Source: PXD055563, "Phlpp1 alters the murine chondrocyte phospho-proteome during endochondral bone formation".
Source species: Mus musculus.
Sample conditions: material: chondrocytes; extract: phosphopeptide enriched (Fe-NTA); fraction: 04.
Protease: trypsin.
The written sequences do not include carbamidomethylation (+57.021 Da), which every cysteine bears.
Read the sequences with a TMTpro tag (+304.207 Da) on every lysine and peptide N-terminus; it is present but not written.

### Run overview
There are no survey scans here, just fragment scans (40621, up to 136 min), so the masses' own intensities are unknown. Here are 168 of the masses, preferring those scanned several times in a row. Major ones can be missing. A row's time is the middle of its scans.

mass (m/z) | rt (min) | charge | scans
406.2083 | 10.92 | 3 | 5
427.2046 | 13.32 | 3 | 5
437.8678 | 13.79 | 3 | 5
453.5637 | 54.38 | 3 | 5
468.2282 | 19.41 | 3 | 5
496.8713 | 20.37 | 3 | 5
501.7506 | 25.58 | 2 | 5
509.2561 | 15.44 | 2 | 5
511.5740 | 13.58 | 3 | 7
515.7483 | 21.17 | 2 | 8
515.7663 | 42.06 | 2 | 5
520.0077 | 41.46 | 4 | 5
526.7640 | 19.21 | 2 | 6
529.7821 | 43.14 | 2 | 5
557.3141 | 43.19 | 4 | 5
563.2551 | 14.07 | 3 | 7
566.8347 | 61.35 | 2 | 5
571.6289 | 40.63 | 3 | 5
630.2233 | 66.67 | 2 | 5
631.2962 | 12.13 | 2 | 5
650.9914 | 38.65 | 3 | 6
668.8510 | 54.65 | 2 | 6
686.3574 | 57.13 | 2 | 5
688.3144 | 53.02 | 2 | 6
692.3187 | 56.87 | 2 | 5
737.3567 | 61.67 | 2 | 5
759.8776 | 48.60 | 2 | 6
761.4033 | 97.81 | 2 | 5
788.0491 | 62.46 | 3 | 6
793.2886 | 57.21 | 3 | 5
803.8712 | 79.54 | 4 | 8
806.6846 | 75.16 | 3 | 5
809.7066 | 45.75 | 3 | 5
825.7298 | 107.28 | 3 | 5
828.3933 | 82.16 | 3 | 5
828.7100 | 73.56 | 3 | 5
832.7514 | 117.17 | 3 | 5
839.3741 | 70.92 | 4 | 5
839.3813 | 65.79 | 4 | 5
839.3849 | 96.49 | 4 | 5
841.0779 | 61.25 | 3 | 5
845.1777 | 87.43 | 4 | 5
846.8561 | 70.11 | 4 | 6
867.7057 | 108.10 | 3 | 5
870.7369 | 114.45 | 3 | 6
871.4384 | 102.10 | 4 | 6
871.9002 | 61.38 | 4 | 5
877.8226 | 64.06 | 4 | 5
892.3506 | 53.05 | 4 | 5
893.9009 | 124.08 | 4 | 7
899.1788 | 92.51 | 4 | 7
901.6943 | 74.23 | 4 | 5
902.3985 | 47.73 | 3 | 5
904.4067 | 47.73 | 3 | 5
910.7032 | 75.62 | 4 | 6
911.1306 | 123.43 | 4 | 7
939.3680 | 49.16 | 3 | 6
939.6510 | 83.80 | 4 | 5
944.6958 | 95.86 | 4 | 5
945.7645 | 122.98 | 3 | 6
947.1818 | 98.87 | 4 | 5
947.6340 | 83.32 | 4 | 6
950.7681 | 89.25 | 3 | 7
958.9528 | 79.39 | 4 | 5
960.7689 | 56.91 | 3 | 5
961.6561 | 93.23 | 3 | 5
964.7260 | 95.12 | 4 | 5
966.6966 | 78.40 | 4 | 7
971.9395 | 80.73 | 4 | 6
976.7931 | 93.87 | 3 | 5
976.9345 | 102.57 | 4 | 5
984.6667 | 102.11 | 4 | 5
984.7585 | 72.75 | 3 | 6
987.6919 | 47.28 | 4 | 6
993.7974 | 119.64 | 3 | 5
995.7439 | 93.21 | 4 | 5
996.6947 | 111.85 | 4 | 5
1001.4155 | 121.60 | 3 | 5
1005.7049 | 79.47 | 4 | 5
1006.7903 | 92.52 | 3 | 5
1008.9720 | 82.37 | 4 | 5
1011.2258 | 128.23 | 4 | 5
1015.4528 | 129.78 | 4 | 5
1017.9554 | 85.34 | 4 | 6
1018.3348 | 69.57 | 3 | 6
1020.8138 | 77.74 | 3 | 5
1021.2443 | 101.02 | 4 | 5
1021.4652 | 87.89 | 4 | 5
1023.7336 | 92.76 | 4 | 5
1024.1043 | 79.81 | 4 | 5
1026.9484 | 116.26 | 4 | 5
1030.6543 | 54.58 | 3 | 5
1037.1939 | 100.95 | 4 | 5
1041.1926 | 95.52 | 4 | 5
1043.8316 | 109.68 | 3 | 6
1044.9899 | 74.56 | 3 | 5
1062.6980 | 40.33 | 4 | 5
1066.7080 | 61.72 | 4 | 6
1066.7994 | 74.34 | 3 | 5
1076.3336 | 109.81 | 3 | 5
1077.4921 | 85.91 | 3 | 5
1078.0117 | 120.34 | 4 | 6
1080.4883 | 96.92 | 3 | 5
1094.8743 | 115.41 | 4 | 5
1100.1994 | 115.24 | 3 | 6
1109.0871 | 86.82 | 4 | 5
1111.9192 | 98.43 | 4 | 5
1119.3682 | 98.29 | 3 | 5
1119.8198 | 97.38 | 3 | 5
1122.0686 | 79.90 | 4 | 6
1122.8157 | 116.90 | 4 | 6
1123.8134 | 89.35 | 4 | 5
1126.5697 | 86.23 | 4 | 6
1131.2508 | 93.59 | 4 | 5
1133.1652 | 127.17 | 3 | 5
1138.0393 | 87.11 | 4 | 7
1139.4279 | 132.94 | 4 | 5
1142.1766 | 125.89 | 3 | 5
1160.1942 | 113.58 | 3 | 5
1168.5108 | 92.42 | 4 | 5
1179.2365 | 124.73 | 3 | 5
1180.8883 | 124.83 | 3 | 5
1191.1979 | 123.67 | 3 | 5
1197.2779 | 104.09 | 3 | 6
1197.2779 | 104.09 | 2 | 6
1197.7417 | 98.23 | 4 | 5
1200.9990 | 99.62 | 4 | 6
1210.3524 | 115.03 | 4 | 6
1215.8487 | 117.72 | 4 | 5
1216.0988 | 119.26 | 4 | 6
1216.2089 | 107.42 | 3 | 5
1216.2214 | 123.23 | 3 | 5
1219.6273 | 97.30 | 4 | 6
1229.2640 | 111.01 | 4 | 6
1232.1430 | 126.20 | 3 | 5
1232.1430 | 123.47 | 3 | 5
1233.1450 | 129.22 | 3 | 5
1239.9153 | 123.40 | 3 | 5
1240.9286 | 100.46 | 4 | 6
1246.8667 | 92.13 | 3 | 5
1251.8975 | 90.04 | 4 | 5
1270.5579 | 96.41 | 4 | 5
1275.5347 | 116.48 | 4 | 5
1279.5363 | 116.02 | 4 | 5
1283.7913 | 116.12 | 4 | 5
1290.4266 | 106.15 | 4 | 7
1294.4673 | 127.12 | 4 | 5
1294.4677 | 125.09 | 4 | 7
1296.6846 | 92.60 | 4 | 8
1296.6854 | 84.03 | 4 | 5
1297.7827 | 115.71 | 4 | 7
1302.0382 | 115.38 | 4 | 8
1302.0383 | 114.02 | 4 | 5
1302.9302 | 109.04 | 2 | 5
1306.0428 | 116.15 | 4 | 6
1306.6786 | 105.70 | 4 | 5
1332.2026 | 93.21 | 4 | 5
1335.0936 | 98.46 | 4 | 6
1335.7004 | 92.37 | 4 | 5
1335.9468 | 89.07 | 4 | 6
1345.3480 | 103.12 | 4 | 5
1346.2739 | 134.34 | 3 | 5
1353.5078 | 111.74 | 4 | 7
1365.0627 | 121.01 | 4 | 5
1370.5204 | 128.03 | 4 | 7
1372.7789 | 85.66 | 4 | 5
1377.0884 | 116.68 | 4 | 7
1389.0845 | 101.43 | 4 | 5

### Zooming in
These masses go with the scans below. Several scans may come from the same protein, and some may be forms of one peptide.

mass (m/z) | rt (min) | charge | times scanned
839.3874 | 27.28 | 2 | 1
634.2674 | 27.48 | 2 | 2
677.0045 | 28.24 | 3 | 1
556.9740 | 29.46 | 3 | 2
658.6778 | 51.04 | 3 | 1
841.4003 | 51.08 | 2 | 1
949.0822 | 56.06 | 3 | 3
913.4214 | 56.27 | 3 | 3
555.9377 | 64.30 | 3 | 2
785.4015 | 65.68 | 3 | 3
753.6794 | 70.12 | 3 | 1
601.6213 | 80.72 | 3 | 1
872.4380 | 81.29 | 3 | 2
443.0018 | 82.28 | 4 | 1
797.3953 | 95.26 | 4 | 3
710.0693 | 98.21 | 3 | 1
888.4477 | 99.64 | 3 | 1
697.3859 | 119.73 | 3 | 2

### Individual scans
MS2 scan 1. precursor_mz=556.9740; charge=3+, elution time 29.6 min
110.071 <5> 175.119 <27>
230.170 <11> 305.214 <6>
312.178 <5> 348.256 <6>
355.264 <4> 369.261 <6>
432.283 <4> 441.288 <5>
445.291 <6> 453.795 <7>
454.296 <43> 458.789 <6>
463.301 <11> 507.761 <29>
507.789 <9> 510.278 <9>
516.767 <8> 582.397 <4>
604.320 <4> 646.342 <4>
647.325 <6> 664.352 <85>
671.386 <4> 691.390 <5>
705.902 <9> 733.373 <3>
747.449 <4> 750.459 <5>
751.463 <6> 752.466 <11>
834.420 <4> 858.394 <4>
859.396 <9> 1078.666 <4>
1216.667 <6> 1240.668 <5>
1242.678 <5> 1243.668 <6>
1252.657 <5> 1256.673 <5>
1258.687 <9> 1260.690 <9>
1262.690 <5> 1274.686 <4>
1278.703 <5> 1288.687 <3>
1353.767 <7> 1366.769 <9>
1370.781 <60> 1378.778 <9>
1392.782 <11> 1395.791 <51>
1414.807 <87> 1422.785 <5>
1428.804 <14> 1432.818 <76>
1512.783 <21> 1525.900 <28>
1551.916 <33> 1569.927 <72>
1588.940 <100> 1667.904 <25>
Sequences that fit: {"KTS(ph)PGPTHR": 0.98}
Identified fragments:
664.352  y(6)
454.296  b(3)-H3PO4++
175.119  y(1)
510.278  y(4)
305.214  tag ion
647.325  y(6)-NH3
369.261  b(1)++
110.071  immonium H
312.178  y(2)
834.420  y(8)-H3PO4
646.342  y(6)-H2O
733.373  y(7)-H3PO4

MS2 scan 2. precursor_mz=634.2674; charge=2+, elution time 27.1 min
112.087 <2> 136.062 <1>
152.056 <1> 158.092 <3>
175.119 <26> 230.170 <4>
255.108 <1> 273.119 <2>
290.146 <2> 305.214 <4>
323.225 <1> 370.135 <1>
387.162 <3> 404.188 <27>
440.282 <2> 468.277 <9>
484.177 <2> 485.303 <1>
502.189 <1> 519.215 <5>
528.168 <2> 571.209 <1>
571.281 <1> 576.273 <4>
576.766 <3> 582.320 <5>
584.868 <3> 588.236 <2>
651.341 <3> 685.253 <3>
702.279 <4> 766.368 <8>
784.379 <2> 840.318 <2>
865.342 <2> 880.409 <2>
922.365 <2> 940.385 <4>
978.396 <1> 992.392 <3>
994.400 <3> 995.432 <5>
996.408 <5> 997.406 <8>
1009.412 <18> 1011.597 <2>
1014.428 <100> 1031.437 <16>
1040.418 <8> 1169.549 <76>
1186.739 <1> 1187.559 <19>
Sequences that fit: {"YNS(ph)DNDR": 0.99}
Identified fragments:
404.188  y(3)
175.119  y(1)
468.277  b(1)
766.368  b(4)-H3PO4
995.432  b(6)-H3PO4
582.320  b(2)
519.215  y(4)
702.279  y(6)-H3PO4
305.214  tag ion
387.162  y(3)-NH3
651.341  b(3)-H3PO4
158.092  y(1)-NH3
588.236  y(5)-H3PO4
290.146  y(2)
880.409  b(5)-H3PO4
273.119  y(2)-NH3
440.282  a(1)
112.087  immonium R-NH3
978.396  b(5)
502.189  y(4)-NH3

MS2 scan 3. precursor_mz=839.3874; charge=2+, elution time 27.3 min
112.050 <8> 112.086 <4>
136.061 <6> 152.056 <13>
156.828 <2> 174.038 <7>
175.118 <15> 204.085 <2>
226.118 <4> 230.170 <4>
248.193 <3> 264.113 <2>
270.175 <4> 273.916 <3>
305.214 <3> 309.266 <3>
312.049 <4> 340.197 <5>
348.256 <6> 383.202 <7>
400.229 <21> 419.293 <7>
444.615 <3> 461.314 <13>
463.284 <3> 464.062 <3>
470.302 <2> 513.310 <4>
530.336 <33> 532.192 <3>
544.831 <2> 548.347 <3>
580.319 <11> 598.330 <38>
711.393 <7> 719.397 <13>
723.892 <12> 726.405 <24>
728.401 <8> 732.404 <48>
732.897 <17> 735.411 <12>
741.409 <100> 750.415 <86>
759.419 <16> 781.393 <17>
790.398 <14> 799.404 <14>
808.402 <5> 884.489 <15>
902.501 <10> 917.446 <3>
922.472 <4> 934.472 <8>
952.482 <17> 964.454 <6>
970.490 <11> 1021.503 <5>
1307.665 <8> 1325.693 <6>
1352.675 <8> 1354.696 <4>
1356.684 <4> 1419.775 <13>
Sequences that fit: {"RS(ph)PTSS(ph)PTPQR": 0.65, "RS(ph)PTSSPT(ph)PQR": 0.20, "RS(ph)PT(ph)SSPTPQR": 0.05}
Too few site-determining ions to place the modification firmly.
Identified fragments for the leading candidate:
598.330  y(5)
530.336  b(2)-H3PO4
400.229  y(3)
952.482  y(9)-H3PO4
175.118  y(1)
790.398  p-H3PO4++
461.314  b(1)
580.319  y(5)-H2O
383.202  y(3)-NH3
808.402  b(4)-H2O
112.086  immonium R-NH3
305.214  tag ion

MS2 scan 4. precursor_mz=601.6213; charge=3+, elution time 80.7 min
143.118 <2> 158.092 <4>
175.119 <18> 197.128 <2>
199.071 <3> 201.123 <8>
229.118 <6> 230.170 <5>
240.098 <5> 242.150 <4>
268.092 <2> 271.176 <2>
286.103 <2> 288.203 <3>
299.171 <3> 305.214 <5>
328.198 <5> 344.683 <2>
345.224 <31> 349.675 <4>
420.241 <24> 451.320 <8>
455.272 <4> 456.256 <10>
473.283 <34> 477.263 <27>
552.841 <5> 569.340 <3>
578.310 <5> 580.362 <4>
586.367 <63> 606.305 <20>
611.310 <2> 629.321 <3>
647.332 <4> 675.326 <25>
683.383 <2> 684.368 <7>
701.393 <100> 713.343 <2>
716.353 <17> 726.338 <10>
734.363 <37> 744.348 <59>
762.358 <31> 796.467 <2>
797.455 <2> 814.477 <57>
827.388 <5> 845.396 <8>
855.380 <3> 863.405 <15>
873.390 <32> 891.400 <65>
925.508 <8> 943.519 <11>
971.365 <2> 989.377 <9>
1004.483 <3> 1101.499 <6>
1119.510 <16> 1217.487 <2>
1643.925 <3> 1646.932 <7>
Sequences that fit: {"N(deam)GES(ph)SELDLQGIR": 0.90}
Identified fragments:
701.393  y(6)
891.400  b(6)-H3PO4
586.367  y(5)
814.477  y(7)
473.283  y(4)
345.224  y(3)
762.358  b(5)-H3PO4
477.263  b(2)
675.326  b(4)-H3PO4
420.241  b(1)
606.305  b(3)
175.119  y(1)
1119.510  b(8)-H3PO4
943.519  y(8)
456.256  y(4)-NH3
989.377  b(6)
925.508  y(8)-H2O
201.123  internal LD-CO
684.368  y(6)-NH3
229.118  internal LD
578.310  a(3)
328.198  y(3)-NH3
305.214  tag ion
158.092  y(1)-NH3
455.272  y(4)-H2O
242.150  internal LQ
288.203  y(2)
299.171  internal LQG
1004.483  b(7)-H3PO4
569.340  y(5)-NH3
1217.487  b(8)
683.383  y(6)-H2O
796.467  y(7)-H2O
797.455  y(7)-NH3
271.176  y(2)-NH3
971.365  b(6)-H2O

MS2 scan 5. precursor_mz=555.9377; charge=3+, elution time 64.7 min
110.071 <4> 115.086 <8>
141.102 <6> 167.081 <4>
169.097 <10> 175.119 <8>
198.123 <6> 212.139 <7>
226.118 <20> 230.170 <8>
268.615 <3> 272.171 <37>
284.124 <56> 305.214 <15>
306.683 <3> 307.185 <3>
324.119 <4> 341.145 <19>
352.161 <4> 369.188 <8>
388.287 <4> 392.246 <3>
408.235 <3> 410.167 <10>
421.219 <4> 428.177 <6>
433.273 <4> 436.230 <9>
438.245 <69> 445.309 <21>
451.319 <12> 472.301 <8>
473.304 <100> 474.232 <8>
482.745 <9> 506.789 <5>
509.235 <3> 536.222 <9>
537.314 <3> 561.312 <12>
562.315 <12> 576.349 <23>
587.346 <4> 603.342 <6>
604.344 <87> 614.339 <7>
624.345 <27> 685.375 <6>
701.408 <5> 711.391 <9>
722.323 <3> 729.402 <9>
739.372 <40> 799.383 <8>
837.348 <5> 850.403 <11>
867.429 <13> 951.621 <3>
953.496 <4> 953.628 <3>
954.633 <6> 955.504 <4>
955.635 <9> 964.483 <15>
Sequences that fit: {"PAMPQDSVPS(ph)PR": 0.99}
Identified fragments:
473.304  b(2)
604.344  b(3)
438.245  y(4)-H3PO4
739.372  y(7)-H3PO4
272.171  y(2)
624.345  y(6)-H3PO4
576.349  a(3)
445.309  a(2)
226.118  internal PQ
341.145  internal PQD
305.214  tag ion
964.483  y(9)-H3PO4
867.429  y(8)-H3PO4
536.222  y(4)
482.745  y(9)-H3PO4++
175.119  y(1)
428.177  internal PQDS
198.123  internal PQ-CO
837.348  y(7)
537.314  y(5)-H3PO4
268.615  y(4)++
722.323  y(6)

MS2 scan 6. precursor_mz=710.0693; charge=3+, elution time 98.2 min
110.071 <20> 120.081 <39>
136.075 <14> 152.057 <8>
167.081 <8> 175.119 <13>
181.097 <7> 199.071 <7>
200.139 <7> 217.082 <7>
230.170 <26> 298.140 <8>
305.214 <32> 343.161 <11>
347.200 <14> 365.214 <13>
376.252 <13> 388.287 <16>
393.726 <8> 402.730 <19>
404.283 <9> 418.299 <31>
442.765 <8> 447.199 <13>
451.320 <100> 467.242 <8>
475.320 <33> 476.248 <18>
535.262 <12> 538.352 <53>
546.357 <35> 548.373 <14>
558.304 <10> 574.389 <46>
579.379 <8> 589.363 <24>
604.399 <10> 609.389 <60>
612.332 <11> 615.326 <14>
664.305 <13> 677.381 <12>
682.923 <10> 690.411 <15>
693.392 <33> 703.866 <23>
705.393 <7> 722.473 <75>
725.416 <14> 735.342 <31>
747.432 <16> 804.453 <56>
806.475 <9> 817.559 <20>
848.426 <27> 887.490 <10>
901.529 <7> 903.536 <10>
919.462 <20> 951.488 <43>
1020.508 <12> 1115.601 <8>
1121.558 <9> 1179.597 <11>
Sequences that fit: {"IGNTGGM(ox)LDNILASK": 0.99}
Identified fragments:
451.320  y(1)
722.473  y(4)
609.389  y(3)
804.453  b(6)
538.352  y(2)
951.488  b(7)
475.320  b(2)
305.214  tag ion
418.299  b(1)
589.363  b(3)
747.432  b(5)
690.411  b(4)
343.161  internal LDN
1179.597  b(9)
887.490  b(7)-CH4SO
1115.601  b(9)-CH4SO

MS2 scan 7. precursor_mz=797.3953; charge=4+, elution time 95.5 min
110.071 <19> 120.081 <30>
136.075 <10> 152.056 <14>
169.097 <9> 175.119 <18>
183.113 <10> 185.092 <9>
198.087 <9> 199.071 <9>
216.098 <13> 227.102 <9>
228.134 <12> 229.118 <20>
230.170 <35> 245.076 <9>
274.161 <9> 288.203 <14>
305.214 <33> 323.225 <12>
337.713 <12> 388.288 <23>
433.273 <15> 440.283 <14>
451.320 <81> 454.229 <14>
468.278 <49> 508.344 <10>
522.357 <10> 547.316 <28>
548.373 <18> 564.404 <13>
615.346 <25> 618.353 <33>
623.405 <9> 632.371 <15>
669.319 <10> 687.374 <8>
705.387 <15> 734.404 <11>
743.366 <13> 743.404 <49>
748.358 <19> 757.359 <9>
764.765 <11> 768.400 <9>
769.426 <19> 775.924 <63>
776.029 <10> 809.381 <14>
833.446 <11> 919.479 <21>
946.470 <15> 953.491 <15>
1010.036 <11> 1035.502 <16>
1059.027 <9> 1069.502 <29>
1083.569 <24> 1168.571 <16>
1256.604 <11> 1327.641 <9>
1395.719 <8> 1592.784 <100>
Sequences that fit: {"QGGASQSDKT(ph)PEELFHPLGADSQV": 0.90}
Identified fragments:
775.924  b(10)-H3PO4++
618.353  b(4)
305.214  tag ion
120.081  immonium F
547.316  b(3)
1083.569  b(15)-H3PO4++
229.118  y(2)-NH3
110.071  immonium H
1035.502  b(8)
1168.571  y(18)-H2O++
705.387  b(5)
953.491  b(13)-H3PO4++
433.273  b(1)
454.229  internal PLGAD
216.098  internal GAS
228.134  y(2)-H2O
833.446  b(6)
1010.036  b(14)-H3PO4++
734.404  b(9)++
1059.027  b(14)++
198.087  internal GAS-H2O
687.374  b(5)-H2O

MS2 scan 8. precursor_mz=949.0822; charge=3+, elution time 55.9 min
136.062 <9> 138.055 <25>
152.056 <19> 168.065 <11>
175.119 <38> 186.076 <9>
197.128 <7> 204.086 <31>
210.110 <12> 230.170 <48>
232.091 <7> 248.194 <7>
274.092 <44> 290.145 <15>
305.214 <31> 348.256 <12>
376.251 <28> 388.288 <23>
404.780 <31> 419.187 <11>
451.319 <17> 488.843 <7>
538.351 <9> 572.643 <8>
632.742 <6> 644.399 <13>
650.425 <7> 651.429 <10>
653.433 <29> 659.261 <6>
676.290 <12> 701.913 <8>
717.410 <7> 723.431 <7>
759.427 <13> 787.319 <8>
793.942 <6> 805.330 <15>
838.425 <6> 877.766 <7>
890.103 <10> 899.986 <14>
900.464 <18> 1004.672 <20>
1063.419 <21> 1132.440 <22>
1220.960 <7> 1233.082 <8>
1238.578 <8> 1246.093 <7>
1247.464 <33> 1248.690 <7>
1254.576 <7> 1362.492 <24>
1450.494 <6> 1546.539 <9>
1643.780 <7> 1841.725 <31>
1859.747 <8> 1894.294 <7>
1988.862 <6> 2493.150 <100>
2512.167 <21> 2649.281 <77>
Sequences that fit: {"AKPVVS(ph)DDDS(ph)EEEQEEDR": 0.99}
Identified fragments:
175.119  y(1)
1247.464  y(10)-H3PO4
404.780  b(2)++
305.214  tag ion
376.251  b(1)
1362.492  y(11)-H3PO4
1132.440  y(9)-H3PO4
1063.419  y(8)
1004.672  b(4)
805.330  y(6)
290.145  y(2)
759.427  b(9)-H3PO4++
644.399  b(7)-H3PO4++
348.256  a(1)
676.290  y(5)
419.187  y(3)
701.913  b(8)-H3PO4++
787.319  y(6)-H2O
659.261  y(5)-NH3

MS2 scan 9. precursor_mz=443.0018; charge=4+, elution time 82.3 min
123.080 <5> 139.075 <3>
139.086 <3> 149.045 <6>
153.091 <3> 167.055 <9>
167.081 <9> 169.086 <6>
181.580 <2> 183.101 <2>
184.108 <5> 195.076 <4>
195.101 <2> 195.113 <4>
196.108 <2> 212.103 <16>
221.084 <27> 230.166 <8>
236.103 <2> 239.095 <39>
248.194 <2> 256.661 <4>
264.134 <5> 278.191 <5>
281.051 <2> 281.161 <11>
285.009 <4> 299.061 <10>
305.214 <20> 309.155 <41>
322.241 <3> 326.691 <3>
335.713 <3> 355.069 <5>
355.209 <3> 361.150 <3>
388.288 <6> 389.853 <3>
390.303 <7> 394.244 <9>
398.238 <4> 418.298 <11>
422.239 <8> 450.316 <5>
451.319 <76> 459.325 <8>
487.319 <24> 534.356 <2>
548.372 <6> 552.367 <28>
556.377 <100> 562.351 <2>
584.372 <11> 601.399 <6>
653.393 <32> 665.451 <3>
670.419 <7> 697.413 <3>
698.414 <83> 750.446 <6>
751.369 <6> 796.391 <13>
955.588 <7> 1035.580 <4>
Sequences that fit: {"LS(ph)PNPPNLTK": 0.99}
Identified fragments:
698.414  b(4)-H3PO4
451.319  y(1)
309.155  internal PNP
552.367  y(2)
487.319  b(2)-H3PO4
305.214  tag ion
796.391  b(4)
418.298  b(1)
584.372  b(3)-H3PO4
422.239  internal PPNL
390.303  a(1)
955.588  y(6)-H2O
665.451  y(3)
534.356  y(2)-H2O

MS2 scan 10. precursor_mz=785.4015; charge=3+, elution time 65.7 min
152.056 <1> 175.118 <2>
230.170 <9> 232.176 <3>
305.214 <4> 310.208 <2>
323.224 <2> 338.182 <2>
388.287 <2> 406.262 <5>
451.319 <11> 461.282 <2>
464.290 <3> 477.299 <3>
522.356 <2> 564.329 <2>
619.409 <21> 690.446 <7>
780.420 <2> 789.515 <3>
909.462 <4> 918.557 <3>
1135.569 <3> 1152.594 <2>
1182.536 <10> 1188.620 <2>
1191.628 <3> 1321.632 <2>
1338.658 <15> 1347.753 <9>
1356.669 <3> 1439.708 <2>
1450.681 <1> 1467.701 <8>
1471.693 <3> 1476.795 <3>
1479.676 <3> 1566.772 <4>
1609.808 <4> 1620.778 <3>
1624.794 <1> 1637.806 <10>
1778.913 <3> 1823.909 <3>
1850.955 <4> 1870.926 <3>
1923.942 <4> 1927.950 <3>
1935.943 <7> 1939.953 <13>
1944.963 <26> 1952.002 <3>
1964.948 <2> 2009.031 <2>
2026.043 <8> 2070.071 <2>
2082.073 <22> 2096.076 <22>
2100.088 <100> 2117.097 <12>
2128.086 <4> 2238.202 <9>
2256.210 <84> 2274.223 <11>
Sequences that fit: {"TASFS(ph)ESRADEVAPAK": 0.95}
Identified fragments:
619.409  y(3)
1338.658  b(10)-H3PO4
451.319  y(1)
1637.806  b(13)-H3PO4
1347.753  y(10)
1467.701  b(11)-H3PO4
690.446  y(4)
406.262  b(1)
305.214  tag ion
909.462  b(6)-H3PO4
1850.955  y(15)-H3PO4
1566.772  b(12)-H3PO4
918.557  y(6)
1476.795  y(11)
477.299  b(2)
789.515  y(5)
1152.594  b(8)-H3PO4
564.329  b(3)
780.420  b(5)-H3PO4
522.356  y(2)
310.208  y(3)++

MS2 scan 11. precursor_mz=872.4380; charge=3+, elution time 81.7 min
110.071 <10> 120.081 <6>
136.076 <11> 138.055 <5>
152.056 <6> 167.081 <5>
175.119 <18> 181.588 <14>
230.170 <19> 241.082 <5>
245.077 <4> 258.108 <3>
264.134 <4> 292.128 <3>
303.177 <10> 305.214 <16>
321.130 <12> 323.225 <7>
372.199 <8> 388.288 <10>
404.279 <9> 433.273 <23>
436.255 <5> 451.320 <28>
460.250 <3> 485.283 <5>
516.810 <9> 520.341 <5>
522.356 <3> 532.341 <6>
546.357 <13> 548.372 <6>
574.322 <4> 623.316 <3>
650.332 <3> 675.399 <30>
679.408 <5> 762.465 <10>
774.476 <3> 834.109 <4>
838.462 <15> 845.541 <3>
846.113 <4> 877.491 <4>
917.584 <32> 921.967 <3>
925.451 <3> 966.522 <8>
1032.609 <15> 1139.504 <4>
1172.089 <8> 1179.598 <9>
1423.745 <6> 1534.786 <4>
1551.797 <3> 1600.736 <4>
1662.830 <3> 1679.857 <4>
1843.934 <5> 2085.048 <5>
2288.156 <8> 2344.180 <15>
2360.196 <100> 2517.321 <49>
Sequences that fit: {"QLEYQQFEDDKLS(ph)QR": 0.99}
Identified fragments:
917.584  y(5)-H3PO4
675.399  b(3)
433.273  b(1)
175.119  y(1)
305.214  tag ion
838.462  b(4)
1032.609  y(6)-H3PO4
546.357  b(2)
136.076  immonium Y
303.177  y(2)
516.810  y(6)-H3PO4++
372.199  y(3)-H3PO4
966.522  b(5)
1423.745  y(9)-H3PO4
120.081  immonium F
485.283  y(4)-H3PO4
2085.048  y(14)-H3PO4
1600.736  b(10)
574.322  y(7)-H3PO4++
1679.857  y(11)-H3PO4
623.316  y(7)++
921.967  y(12)-H3PO4++
1551.797  y(10)-H3PO4

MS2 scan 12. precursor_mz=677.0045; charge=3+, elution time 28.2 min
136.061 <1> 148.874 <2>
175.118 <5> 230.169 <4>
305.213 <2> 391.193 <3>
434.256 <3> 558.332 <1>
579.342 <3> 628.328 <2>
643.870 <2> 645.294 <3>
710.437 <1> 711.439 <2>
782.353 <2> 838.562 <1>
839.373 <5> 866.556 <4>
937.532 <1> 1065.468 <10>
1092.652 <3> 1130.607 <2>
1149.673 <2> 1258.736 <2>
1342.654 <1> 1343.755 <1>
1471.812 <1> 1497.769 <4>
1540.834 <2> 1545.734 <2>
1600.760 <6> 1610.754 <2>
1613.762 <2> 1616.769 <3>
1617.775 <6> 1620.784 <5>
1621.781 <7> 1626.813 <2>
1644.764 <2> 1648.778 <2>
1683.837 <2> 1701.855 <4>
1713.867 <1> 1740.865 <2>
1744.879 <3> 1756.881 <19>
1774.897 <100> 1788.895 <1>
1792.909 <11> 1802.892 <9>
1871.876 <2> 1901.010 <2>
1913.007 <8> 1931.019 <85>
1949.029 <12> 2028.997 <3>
Sequences that fit: {"EKPEGHGQS(ph)SER": 0.98}
Identified fragments:
1065.468  y(10)-H3PO4
1621.781  b(9)-NH3
175.118  y(1)
839.373  y(8)-H3PO4
1620.784  b(9)-H2O
1497.769  y(11)-H3PO4
866.556  b(2)
2028.997  p
434.256  b(1)
645.294  y(6)-H3PO4
1092.652  b(4)
391.193  y(3)
1540.834  b(9)-H3PO4
643.870  b(6)++
305.213  tag ion
1149.673  b(5)
782.353  y(7)-H3PO4
838.562  a(2)
1343.755  b(7)
1471.812  b(8)

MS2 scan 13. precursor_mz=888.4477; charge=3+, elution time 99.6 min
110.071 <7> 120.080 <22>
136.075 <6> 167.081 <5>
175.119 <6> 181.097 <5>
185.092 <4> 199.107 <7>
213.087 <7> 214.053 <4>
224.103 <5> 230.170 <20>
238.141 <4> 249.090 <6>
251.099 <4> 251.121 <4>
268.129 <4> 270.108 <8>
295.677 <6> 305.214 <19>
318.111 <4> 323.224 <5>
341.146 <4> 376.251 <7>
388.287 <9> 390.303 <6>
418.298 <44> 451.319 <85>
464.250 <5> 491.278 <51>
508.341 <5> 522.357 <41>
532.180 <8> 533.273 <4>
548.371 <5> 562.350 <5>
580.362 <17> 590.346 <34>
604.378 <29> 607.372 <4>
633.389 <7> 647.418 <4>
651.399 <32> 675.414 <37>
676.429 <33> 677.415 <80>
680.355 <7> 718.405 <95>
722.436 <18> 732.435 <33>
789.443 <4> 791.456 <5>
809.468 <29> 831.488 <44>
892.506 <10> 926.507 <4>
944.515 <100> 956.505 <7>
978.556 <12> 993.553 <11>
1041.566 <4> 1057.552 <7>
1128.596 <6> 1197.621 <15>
Sequences that fit: {"LWAGPDPSS(ph)PTLTM(ox)SAEAK": 0.85, "LWAGPDPSSPT(ph)LTM(ox)SAEAK": 0.10}
Too few site-determining ions to place the modification firmly.
Identified fragments for the leading candidate:
944.515  b(6)
451.319  y(1)
418.298  b(1)
522.357  y(2)
675.414  b(3)
732.435  b(4)
651.399  y(3)
604.378  b(2)
809.468  y(5)
305.214  tag ion
722.436  y(4)
1197.621  b(9)-H3PO4
993.553  y(7)-CH4SO
892.506  y(6)-CH4SO
270.108  internal GPD
956.505  y(6)
199.107  internal PT
213.087  internal PD
633.389  y(3)-H2O
1057.552  y(7)
1128.596  b(8)
390.303  a(1)
249.090  internal TM(ox)
167.081  internal PS-H2O
181.097  internal PT-H2O
791.456  y(5)-H2O
341.146  internal AGPD
926.507  b(6)-H2O
185.092  internal PS
647.418  a(3)
1041.566  b(7)

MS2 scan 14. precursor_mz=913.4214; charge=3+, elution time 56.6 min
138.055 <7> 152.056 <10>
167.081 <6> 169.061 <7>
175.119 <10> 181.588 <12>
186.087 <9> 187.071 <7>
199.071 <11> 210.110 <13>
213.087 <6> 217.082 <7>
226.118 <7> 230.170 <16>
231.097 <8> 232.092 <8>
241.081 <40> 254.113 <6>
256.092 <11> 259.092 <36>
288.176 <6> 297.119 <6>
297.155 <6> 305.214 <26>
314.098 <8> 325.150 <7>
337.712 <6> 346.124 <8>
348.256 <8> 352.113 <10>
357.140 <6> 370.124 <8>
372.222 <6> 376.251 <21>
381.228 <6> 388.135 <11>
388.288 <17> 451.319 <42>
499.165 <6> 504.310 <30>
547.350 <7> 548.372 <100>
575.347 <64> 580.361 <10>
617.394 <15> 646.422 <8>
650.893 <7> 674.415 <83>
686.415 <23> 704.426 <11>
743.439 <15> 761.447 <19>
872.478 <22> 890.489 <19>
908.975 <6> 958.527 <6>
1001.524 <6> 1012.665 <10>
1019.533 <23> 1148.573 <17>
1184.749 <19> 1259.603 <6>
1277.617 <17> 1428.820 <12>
Sequences that fit: {"AQAVSEEEEEEEGQSSS(ph)PK": 0.90, "AQAVSEEEEEEEGQSS(ph)SPK": 0.05}
Too few site-determining ions to place the modification firmly.
Identified fragments for the leading candidate:
548.372  y(2)
674.415  b(4)
575.347  b(3)
451.319  y(1)
241.081  internal EE-H2O
259.092  internal EE
504.310  b(2)
305.214  tag ion
1019.533  b(7)
872.478  b(6)-H2O
376.251  b(1)
890.489  b(6)
761.447  b(5)
1148.573  b(8)
1277.617  b(9)
743.439  b(5)-H2O
617.394  y(3)-H3PO4
704.426  y(4)-H3PO4
199.071  internal SE-H2O
388.135  internal EEE
186.087  internal GQ
370.124  internal EEE-H2O
346.124  internal SEE
231.097  internal EE-CO
646.422  a(4)
348.256  a(1)
217.082  internal SE
187.071  internal EG
169.061  internal EG-H2O
547.350  a(3)
1259.603  b(9)-H2O
1001.524  b(7)-H2O

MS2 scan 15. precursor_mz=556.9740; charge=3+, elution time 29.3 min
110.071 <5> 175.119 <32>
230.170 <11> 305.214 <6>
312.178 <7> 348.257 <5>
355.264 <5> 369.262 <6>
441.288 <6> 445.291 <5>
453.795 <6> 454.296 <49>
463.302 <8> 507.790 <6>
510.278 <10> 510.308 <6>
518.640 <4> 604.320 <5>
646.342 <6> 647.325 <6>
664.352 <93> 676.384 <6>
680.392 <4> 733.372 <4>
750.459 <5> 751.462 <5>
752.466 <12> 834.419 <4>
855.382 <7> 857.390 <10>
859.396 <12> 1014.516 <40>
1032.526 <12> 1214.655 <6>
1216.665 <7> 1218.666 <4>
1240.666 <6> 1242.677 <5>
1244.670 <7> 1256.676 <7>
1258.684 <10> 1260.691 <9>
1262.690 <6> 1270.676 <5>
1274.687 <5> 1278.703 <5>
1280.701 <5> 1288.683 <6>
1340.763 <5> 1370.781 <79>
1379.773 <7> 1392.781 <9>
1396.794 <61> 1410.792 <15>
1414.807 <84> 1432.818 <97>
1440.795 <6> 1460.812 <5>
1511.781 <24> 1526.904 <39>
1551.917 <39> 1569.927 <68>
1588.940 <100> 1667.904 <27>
The same precursor as scan 1 and at about the same time. Shared peaks include scan 1's b(1)++, y(1), y(2), y(4) and y(6).
Sequences that fit: {"KTS(ph)PGPTHR": 0.98}
Identified fragments:
664.352  y(6)
454.296  b(3)-H3PO4++
175.119  y(1)
510.278  y(4)
312.178  y(2)
647.325  y(6)-NH3
369.262  b(1)++
305.214  tag ion
646.342  y(6)-H2O
110.071  immonium H
834.419  y(8)-H3PO4
733.372  y(7)-H3PO4

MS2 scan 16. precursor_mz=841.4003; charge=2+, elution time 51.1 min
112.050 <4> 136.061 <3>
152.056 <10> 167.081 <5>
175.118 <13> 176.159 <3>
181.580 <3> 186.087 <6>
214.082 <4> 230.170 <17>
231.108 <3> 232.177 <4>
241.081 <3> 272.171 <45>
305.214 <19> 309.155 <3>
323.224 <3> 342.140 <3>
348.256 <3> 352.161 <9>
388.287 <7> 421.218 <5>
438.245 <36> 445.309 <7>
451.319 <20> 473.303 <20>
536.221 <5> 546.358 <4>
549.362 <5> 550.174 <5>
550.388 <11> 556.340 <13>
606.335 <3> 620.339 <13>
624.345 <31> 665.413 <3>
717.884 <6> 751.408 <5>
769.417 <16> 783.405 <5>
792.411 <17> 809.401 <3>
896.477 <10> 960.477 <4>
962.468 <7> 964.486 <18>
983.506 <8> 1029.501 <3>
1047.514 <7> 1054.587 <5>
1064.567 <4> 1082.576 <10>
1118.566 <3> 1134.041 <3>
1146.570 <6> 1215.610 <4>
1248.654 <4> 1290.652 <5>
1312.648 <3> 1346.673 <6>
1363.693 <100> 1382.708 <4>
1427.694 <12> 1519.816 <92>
Compared with scan 5, the neutral mass is about 15.99 Da heavier. Recurring here: scan 5's b(2), y(1), y(2) and y(4). Moved by the same mass: that scan's b(3) to 620.339.
Sequences that fit: {"PAM(ox)PQDSVPS(ph)PR": 0.99}
Identified fragments:
272.171  y(2)
438.245  y(4)-H3PO4
624.345  y(6)-H3PO4
473.303  b(2)
305.214  tag ion
964.486  y(9)-H3PO4
792.411  p-H3PO4++
620.339  b(3)
175.118  y(1)
556.340  b(3)-CH4SO
1082.576  b(8)-CH4SO
896.477  b(6)-CH4SO
983.506  b(7)-CH4SO
1047.514  b(7)
445.309  a(2)
1146.570  b(8)
536.221  y(4)
960.477  b(6)
809.401  p-CH4SO++
1312.648  b(10)-H3PO4
1029.501  b(7)-H2O

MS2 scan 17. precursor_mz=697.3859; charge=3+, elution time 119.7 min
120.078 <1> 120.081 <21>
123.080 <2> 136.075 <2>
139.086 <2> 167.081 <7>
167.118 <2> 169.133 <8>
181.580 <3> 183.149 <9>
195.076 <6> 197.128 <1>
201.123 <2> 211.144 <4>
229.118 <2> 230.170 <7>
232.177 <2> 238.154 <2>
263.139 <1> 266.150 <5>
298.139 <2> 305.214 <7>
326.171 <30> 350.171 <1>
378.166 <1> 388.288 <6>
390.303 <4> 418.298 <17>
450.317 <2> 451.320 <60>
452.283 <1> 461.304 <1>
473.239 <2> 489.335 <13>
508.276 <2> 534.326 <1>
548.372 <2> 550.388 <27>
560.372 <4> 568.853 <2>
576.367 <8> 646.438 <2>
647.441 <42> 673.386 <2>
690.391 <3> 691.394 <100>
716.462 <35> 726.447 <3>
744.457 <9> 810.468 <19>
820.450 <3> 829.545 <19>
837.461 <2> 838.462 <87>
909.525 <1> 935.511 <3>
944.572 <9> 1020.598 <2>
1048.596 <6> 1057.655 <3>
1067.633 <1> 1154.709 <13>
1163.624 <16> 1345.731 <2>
Sequences that fit: {"LASDFPLDLS(ph)PVK": 0.99}
Identified fragments:
691.394  b(4)
838.462  b(5)
451.320  y(1)
647.441  y(3)
716.462  y(4)-H3PO4
326.171  internal PLD
550.388  y(2)
120.081  immonium F
829.545  y(5)-H3PO4
810.468  a(5)
418.298  b(1)
1163.624  b(8)
489.335  b(2)
1154.709  y(8)-H3PO4
183.149  internal PL-CO
944.572  y(6)-H3PO4
169.133  internal PV-CO
576.367  b(3)
305.214  tag ion
1048.596  b(7)
390.303  a(1)
211.144  internal PL
1057.655  y(7)-H3PO4
935.511  b(6)
820.450  b(5)-H2O
1345.731  b(10)-H3PO4
229.118  internal LD
1020.598  a(7)
201.123  internal LD-CO
548.372  a(3)
473.239  internal DFPL
673.386  b(4)-H2O
197.128  internal PV

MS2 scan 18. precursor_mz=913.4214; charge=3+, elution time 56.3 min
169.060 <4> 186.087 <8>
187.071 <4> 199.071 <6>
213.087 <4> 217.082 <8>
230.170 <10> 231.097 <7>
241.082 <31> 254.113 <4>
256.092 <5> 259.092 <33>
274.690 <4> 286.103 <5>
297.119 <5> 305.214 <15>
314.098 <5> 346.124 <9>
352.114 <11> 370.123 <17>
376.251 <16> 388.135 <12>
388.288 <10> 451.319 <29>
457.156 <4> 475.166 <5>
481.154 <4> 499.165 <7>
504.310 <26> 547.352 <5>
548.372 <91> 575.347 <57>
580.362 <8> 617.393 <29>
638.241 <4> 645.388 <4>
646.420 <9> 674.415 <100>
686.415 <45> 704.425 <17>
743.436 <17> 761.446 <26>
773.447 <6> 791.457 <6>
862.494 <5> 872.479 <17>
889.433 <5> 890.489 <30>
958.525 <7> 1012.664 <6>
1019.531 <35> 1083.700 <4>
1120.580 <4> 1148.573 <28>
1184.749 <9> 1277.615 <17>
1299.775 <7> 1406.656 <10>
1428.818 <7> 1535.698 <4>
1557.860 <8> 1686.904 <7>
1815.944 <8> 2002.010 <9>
The same precursor as scan 14 and at about the same time. Recurring here: that scan's b(4), b(5), b(6), b(7), b(8), b(9), y(1) and y(2).
Sequences that fit: {"AQAVSEEEEEEEGQSSS(ph)PK": 0.95}
Identified fragments:
674.415  b(4)
548.372  y(2)
575.347  b(3)
1019.531  b(7)
259.092  internal EE
241.082  internal EE-H2O
890.489  b(6)
451.319  y(1)
617.393  y(3)-H3PO4
1148.573  b(8)
761.446  b(5)
504.310  b(2)
872.479  b(6)-H2O
1277.615  b(9)
743.436  b(5)-H2O
704.425  y(4)-H3PO4
370.123  internal EEE-H2O
376.251  b(1)
305.214  tag ion
388.135  internal EEE
1406.656  b(10)
646.420  a(4)
346.124  internal SEE
217.082  internal SE
186.087  internal GQ
231.097  internal EE-CO
791.457  y(5)-H3PO4
199.071  internal SE-H2O
889.433  y(5)
475.166  internal SEEE
547.352  a(3)
862.494  a(6)
169.060  internal EG-H2O
1535.698  b(11)
1120.580  a(8)
187.071  internal EG
274.690  y(2)++

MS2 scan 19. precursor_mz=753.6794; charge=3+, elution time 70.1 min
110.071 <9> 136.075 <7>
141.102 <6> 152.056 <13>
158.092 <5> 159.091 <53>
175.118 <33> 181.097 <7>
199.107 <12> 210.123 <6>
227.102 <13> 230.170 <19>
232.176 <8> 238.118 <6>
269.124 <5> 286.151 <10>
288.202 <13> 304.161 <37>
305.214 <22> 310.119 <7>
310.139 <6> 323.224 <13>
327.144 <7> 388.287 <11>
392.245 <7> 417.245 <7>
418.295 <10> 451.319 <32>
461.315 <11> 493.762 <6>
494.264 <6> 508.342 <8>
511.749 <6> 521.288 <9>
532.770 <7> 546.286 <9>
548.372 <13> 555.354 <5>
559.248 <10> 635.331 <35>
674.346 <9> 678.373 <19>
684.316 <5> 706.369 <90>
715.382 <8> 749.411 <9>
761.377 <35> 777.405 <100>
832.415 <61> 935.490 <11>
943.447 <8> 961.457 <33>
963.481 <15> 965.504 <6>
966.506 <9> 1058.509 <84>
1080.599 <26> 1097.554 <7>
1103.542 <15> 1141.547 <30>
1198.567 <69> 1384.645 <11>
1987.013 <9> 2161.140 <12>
Sequences that fit: {"SEGGAAWGT(ph)PEASQEELR": 0.99}
Identified fragments:
777.405  b(6)
706.369  b(5)
1058.509  y(9)
1198.567  y(11)-H3PO4
832.415  y(7)
159.091  immonium W
761.377  y(6)
635.331  b(4)
961.457  y(8)
175.118  y(1)
1141.547  y(10)-H3PO4
305.214  tag ion
678.373  a(5)
963.481  b(7)
1103.542  b(9)-H3PO4
288.202  y(2)
227.102  internal PE
199.107  internal PE-CO
1384.645  y(12)-H3PO4
935.490  a(7)
521.288  b(2)
749.411  a(6)
674.346  y(5)
546.286  y(4)
943.447  y(8)-H2O
392.245  b(1)
417.245  y(3)
158.092  y(1)-NH3

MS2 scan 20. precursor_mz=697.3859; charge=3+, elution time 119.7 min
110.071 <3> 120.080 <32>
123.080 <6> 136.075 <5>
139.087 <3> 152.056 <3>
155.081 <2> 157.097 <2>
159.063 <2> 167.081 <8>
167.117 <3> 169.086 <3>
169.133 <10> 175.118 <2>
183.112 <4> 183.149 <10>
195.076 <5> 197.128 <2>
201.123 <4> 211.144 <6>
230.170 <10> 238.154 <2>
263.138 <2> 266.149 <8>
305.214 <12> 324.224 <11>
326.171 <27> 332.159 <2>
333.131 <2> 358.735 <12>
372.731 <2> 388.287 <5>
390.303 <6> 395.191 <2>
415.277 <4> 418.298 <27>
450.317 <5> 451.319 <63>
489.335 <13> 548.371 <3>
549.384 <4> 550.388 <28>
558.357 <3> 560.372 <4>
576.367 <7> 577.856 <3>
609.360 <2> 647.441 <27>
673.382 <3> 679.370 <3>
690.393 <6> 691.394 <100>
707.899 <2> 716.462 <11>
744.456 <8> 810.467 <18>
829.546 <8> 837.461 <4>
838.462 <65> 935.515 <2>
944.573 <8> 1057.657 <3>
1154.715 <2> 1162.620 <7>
Same precursor as scan 17 and at about the same time. Shared peaks include that scan's b(2), b(3), b(4), b(5), b(6), y(1), y(2) and y(3).
Sequences that fit: {"LASDFPLDLS(ph)PVK": 0.99}
Identified fragments:
691.394  b(4)
838.462  b(5)
451.319  y(1)
120.080  immonium F
550.388  y(2)
418.298  b(1)
326.171  internal PLD
647.441  y(3)
810.467  a(5)
489.335  b(2)
305.214  tag ion
358.735  y(4)-H3PO4++
716.462  y(4)-H3PO4
324.224  y(3)++
183.149  internal PL-CO
169.133  internal PV-CO
944.573  y(6)-H3PO4
829.546  y(5)-H3PO4
576.367  b(3)
211.144  internal PL
390.303  a(1)
415.277  y(5)-H3PO4++
558.357  b(3)-H2O
673.382  b(4)-H2O
1057.657  y(7)-H3PO4
577.856  y(8)-H3PO4++
548.371  a(3)
935.515  b(6)
1154.715  y(8)-H3PO4
197.128  internal PV

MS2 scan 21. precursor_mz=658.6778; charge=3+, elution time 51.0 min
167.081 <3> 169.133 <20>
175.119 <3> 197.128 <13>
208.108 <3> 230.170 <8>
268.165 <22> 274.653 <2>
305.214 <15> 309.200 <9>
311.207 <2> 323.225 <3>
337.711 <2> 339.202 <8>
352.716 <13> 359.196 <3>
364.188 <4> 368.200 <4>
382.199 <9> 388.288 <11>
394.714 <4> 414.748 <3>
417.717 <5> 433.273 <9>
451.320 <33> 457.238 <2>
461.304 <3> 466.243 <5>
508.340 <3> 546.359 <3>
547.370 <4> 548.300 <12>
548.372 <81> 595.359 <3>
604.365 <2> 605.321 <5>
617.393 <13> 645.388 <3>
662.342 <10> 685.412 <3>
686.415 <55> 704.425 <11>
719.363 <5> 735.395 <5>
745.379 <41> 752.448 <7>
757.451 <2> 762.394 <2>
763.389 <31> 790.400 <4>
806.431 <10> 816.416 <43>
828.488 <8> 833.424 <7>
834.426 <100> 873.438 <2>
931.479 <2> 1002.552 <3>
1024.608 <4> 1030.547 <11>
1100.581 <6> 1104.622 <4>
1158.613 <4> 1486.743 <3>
Sequences that fit: {"QDGGTAPVAASS(ph)PK": 0.99}
Identified fragments:
834.426  b(6)
548.372  y(2)
816.416  b(6)-H2O
745.379  b(5)-H2O
451.320  y(1)
763.389  b(5)
268.165  internal APV
169.133  internal PV-CO
305.214  tag ion
197.128  internal PV
352.716  y(4)-H3PO4++
617.393  y(3)-H3PO4
548.300  b(2)
704.425  y(4)-H3PO4
1030.547  b(8)
662.342  b(4)
806.431  a(6)
309.200  y(3)-H3PO4++
433.273  b(1)
339.202  internal APVA
735.395  a(5)
605.321  b(3)
1002.552  a(8)
931.479  b(7)
457.238  y(11)+++
873.438  y(5)

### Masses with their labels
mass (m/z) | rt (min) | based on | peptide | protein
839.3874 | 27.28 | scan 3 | RS(ph)PTSS(ph)PTPQR (site uncertain) | Dnm1 (or a close relative)
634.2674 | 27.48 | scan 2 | YNS(ph)DNDR | Rbm15
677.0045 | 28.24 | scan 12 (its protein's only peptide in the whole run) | EKPEGHGQS(ph)SER | Nsrp1 (rests on one peptide)
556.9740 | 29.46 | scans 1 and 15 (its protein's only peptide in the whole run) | KTS(ph)PGPTHR | Kank1 (rests on one peptide)
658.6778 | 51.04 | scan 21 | QDGGTAPVAASS(ph)PK | Rbm15
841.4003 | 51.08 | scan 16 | PAM(ox)PQDSVPS(ph)PR | Acly
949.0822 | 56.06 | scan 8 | AKPVVS(ph)DDDS(ph)EEEQEEDR | Smarca4
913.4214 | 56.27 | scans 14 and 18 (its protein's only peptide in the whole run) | AQAVSEEEEEEEGQSSS(ph)PK | Ddx24 (rests on one peptide)
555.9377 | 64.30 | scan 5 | PAMPQDSVPS(ph)PR | Acly
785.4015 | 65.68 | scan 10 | TASFS(ph)ESRADEVAPAK | Acly
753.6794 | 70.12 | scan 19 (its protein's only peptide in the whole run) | SEGGAAWGT(ph)PEASQEELR | Speg (rests on one peptide)
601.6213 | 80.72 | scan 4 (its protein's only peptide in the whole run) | N(deam)GES(ph)SELDLQGIR | Cnpy2 (rests on one peptide)
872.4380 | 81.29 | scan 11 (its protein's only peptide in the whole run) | QLEYQQFEDDKLS(ph)QR | Epb41l3 (rests on one peptide)
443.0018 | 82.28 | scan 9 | LS(ph)PNPPNLTK | Smarca4
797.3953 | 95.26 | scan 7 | QGGASQSDKT(ph)PEELFHPLGADSQV | Slc2a1
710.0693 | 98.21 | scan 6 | IGNTGGM(ox)LDNILASK | Acly
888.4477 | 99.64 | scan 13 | LWAGPDPSS(ph)PTLTM(ox)SAEAK (site uncertain) | Znf462
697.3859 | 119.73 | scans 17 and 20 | LASDFPLDLS(ph)PVK | Znf462

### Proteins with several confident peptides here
- Scans 2 and 21: 2 peptides of RNA-binding protein 15 (Rbm15, Q0VBL3). These scans cover residues 684-690 and 771-784 of its 962 residues.
- Scans 5, 6, 10 and 16: 3 peptides of ATP-citrate synthase (Acly, Q3V117). These scans cover residues 453-468, 472-483 and 636-650 of its 1101 residues.
- Scans 8 and 9: 2 peptides of SWI/SNF-related matrix-associated actin-dependent regulator of chromatin subfamily A member 4 (Smarca4, Q3TKT4). These scans cover residues 1418-1427 and 1588-1605 of its 1613 residues.
- Scans 13, 17 and 20: 2 peptides of Zinc finger protein 462 (Znf462, B1AWL2). These scans cover residues 672-684 and 1338-1356 of its 2495 residues.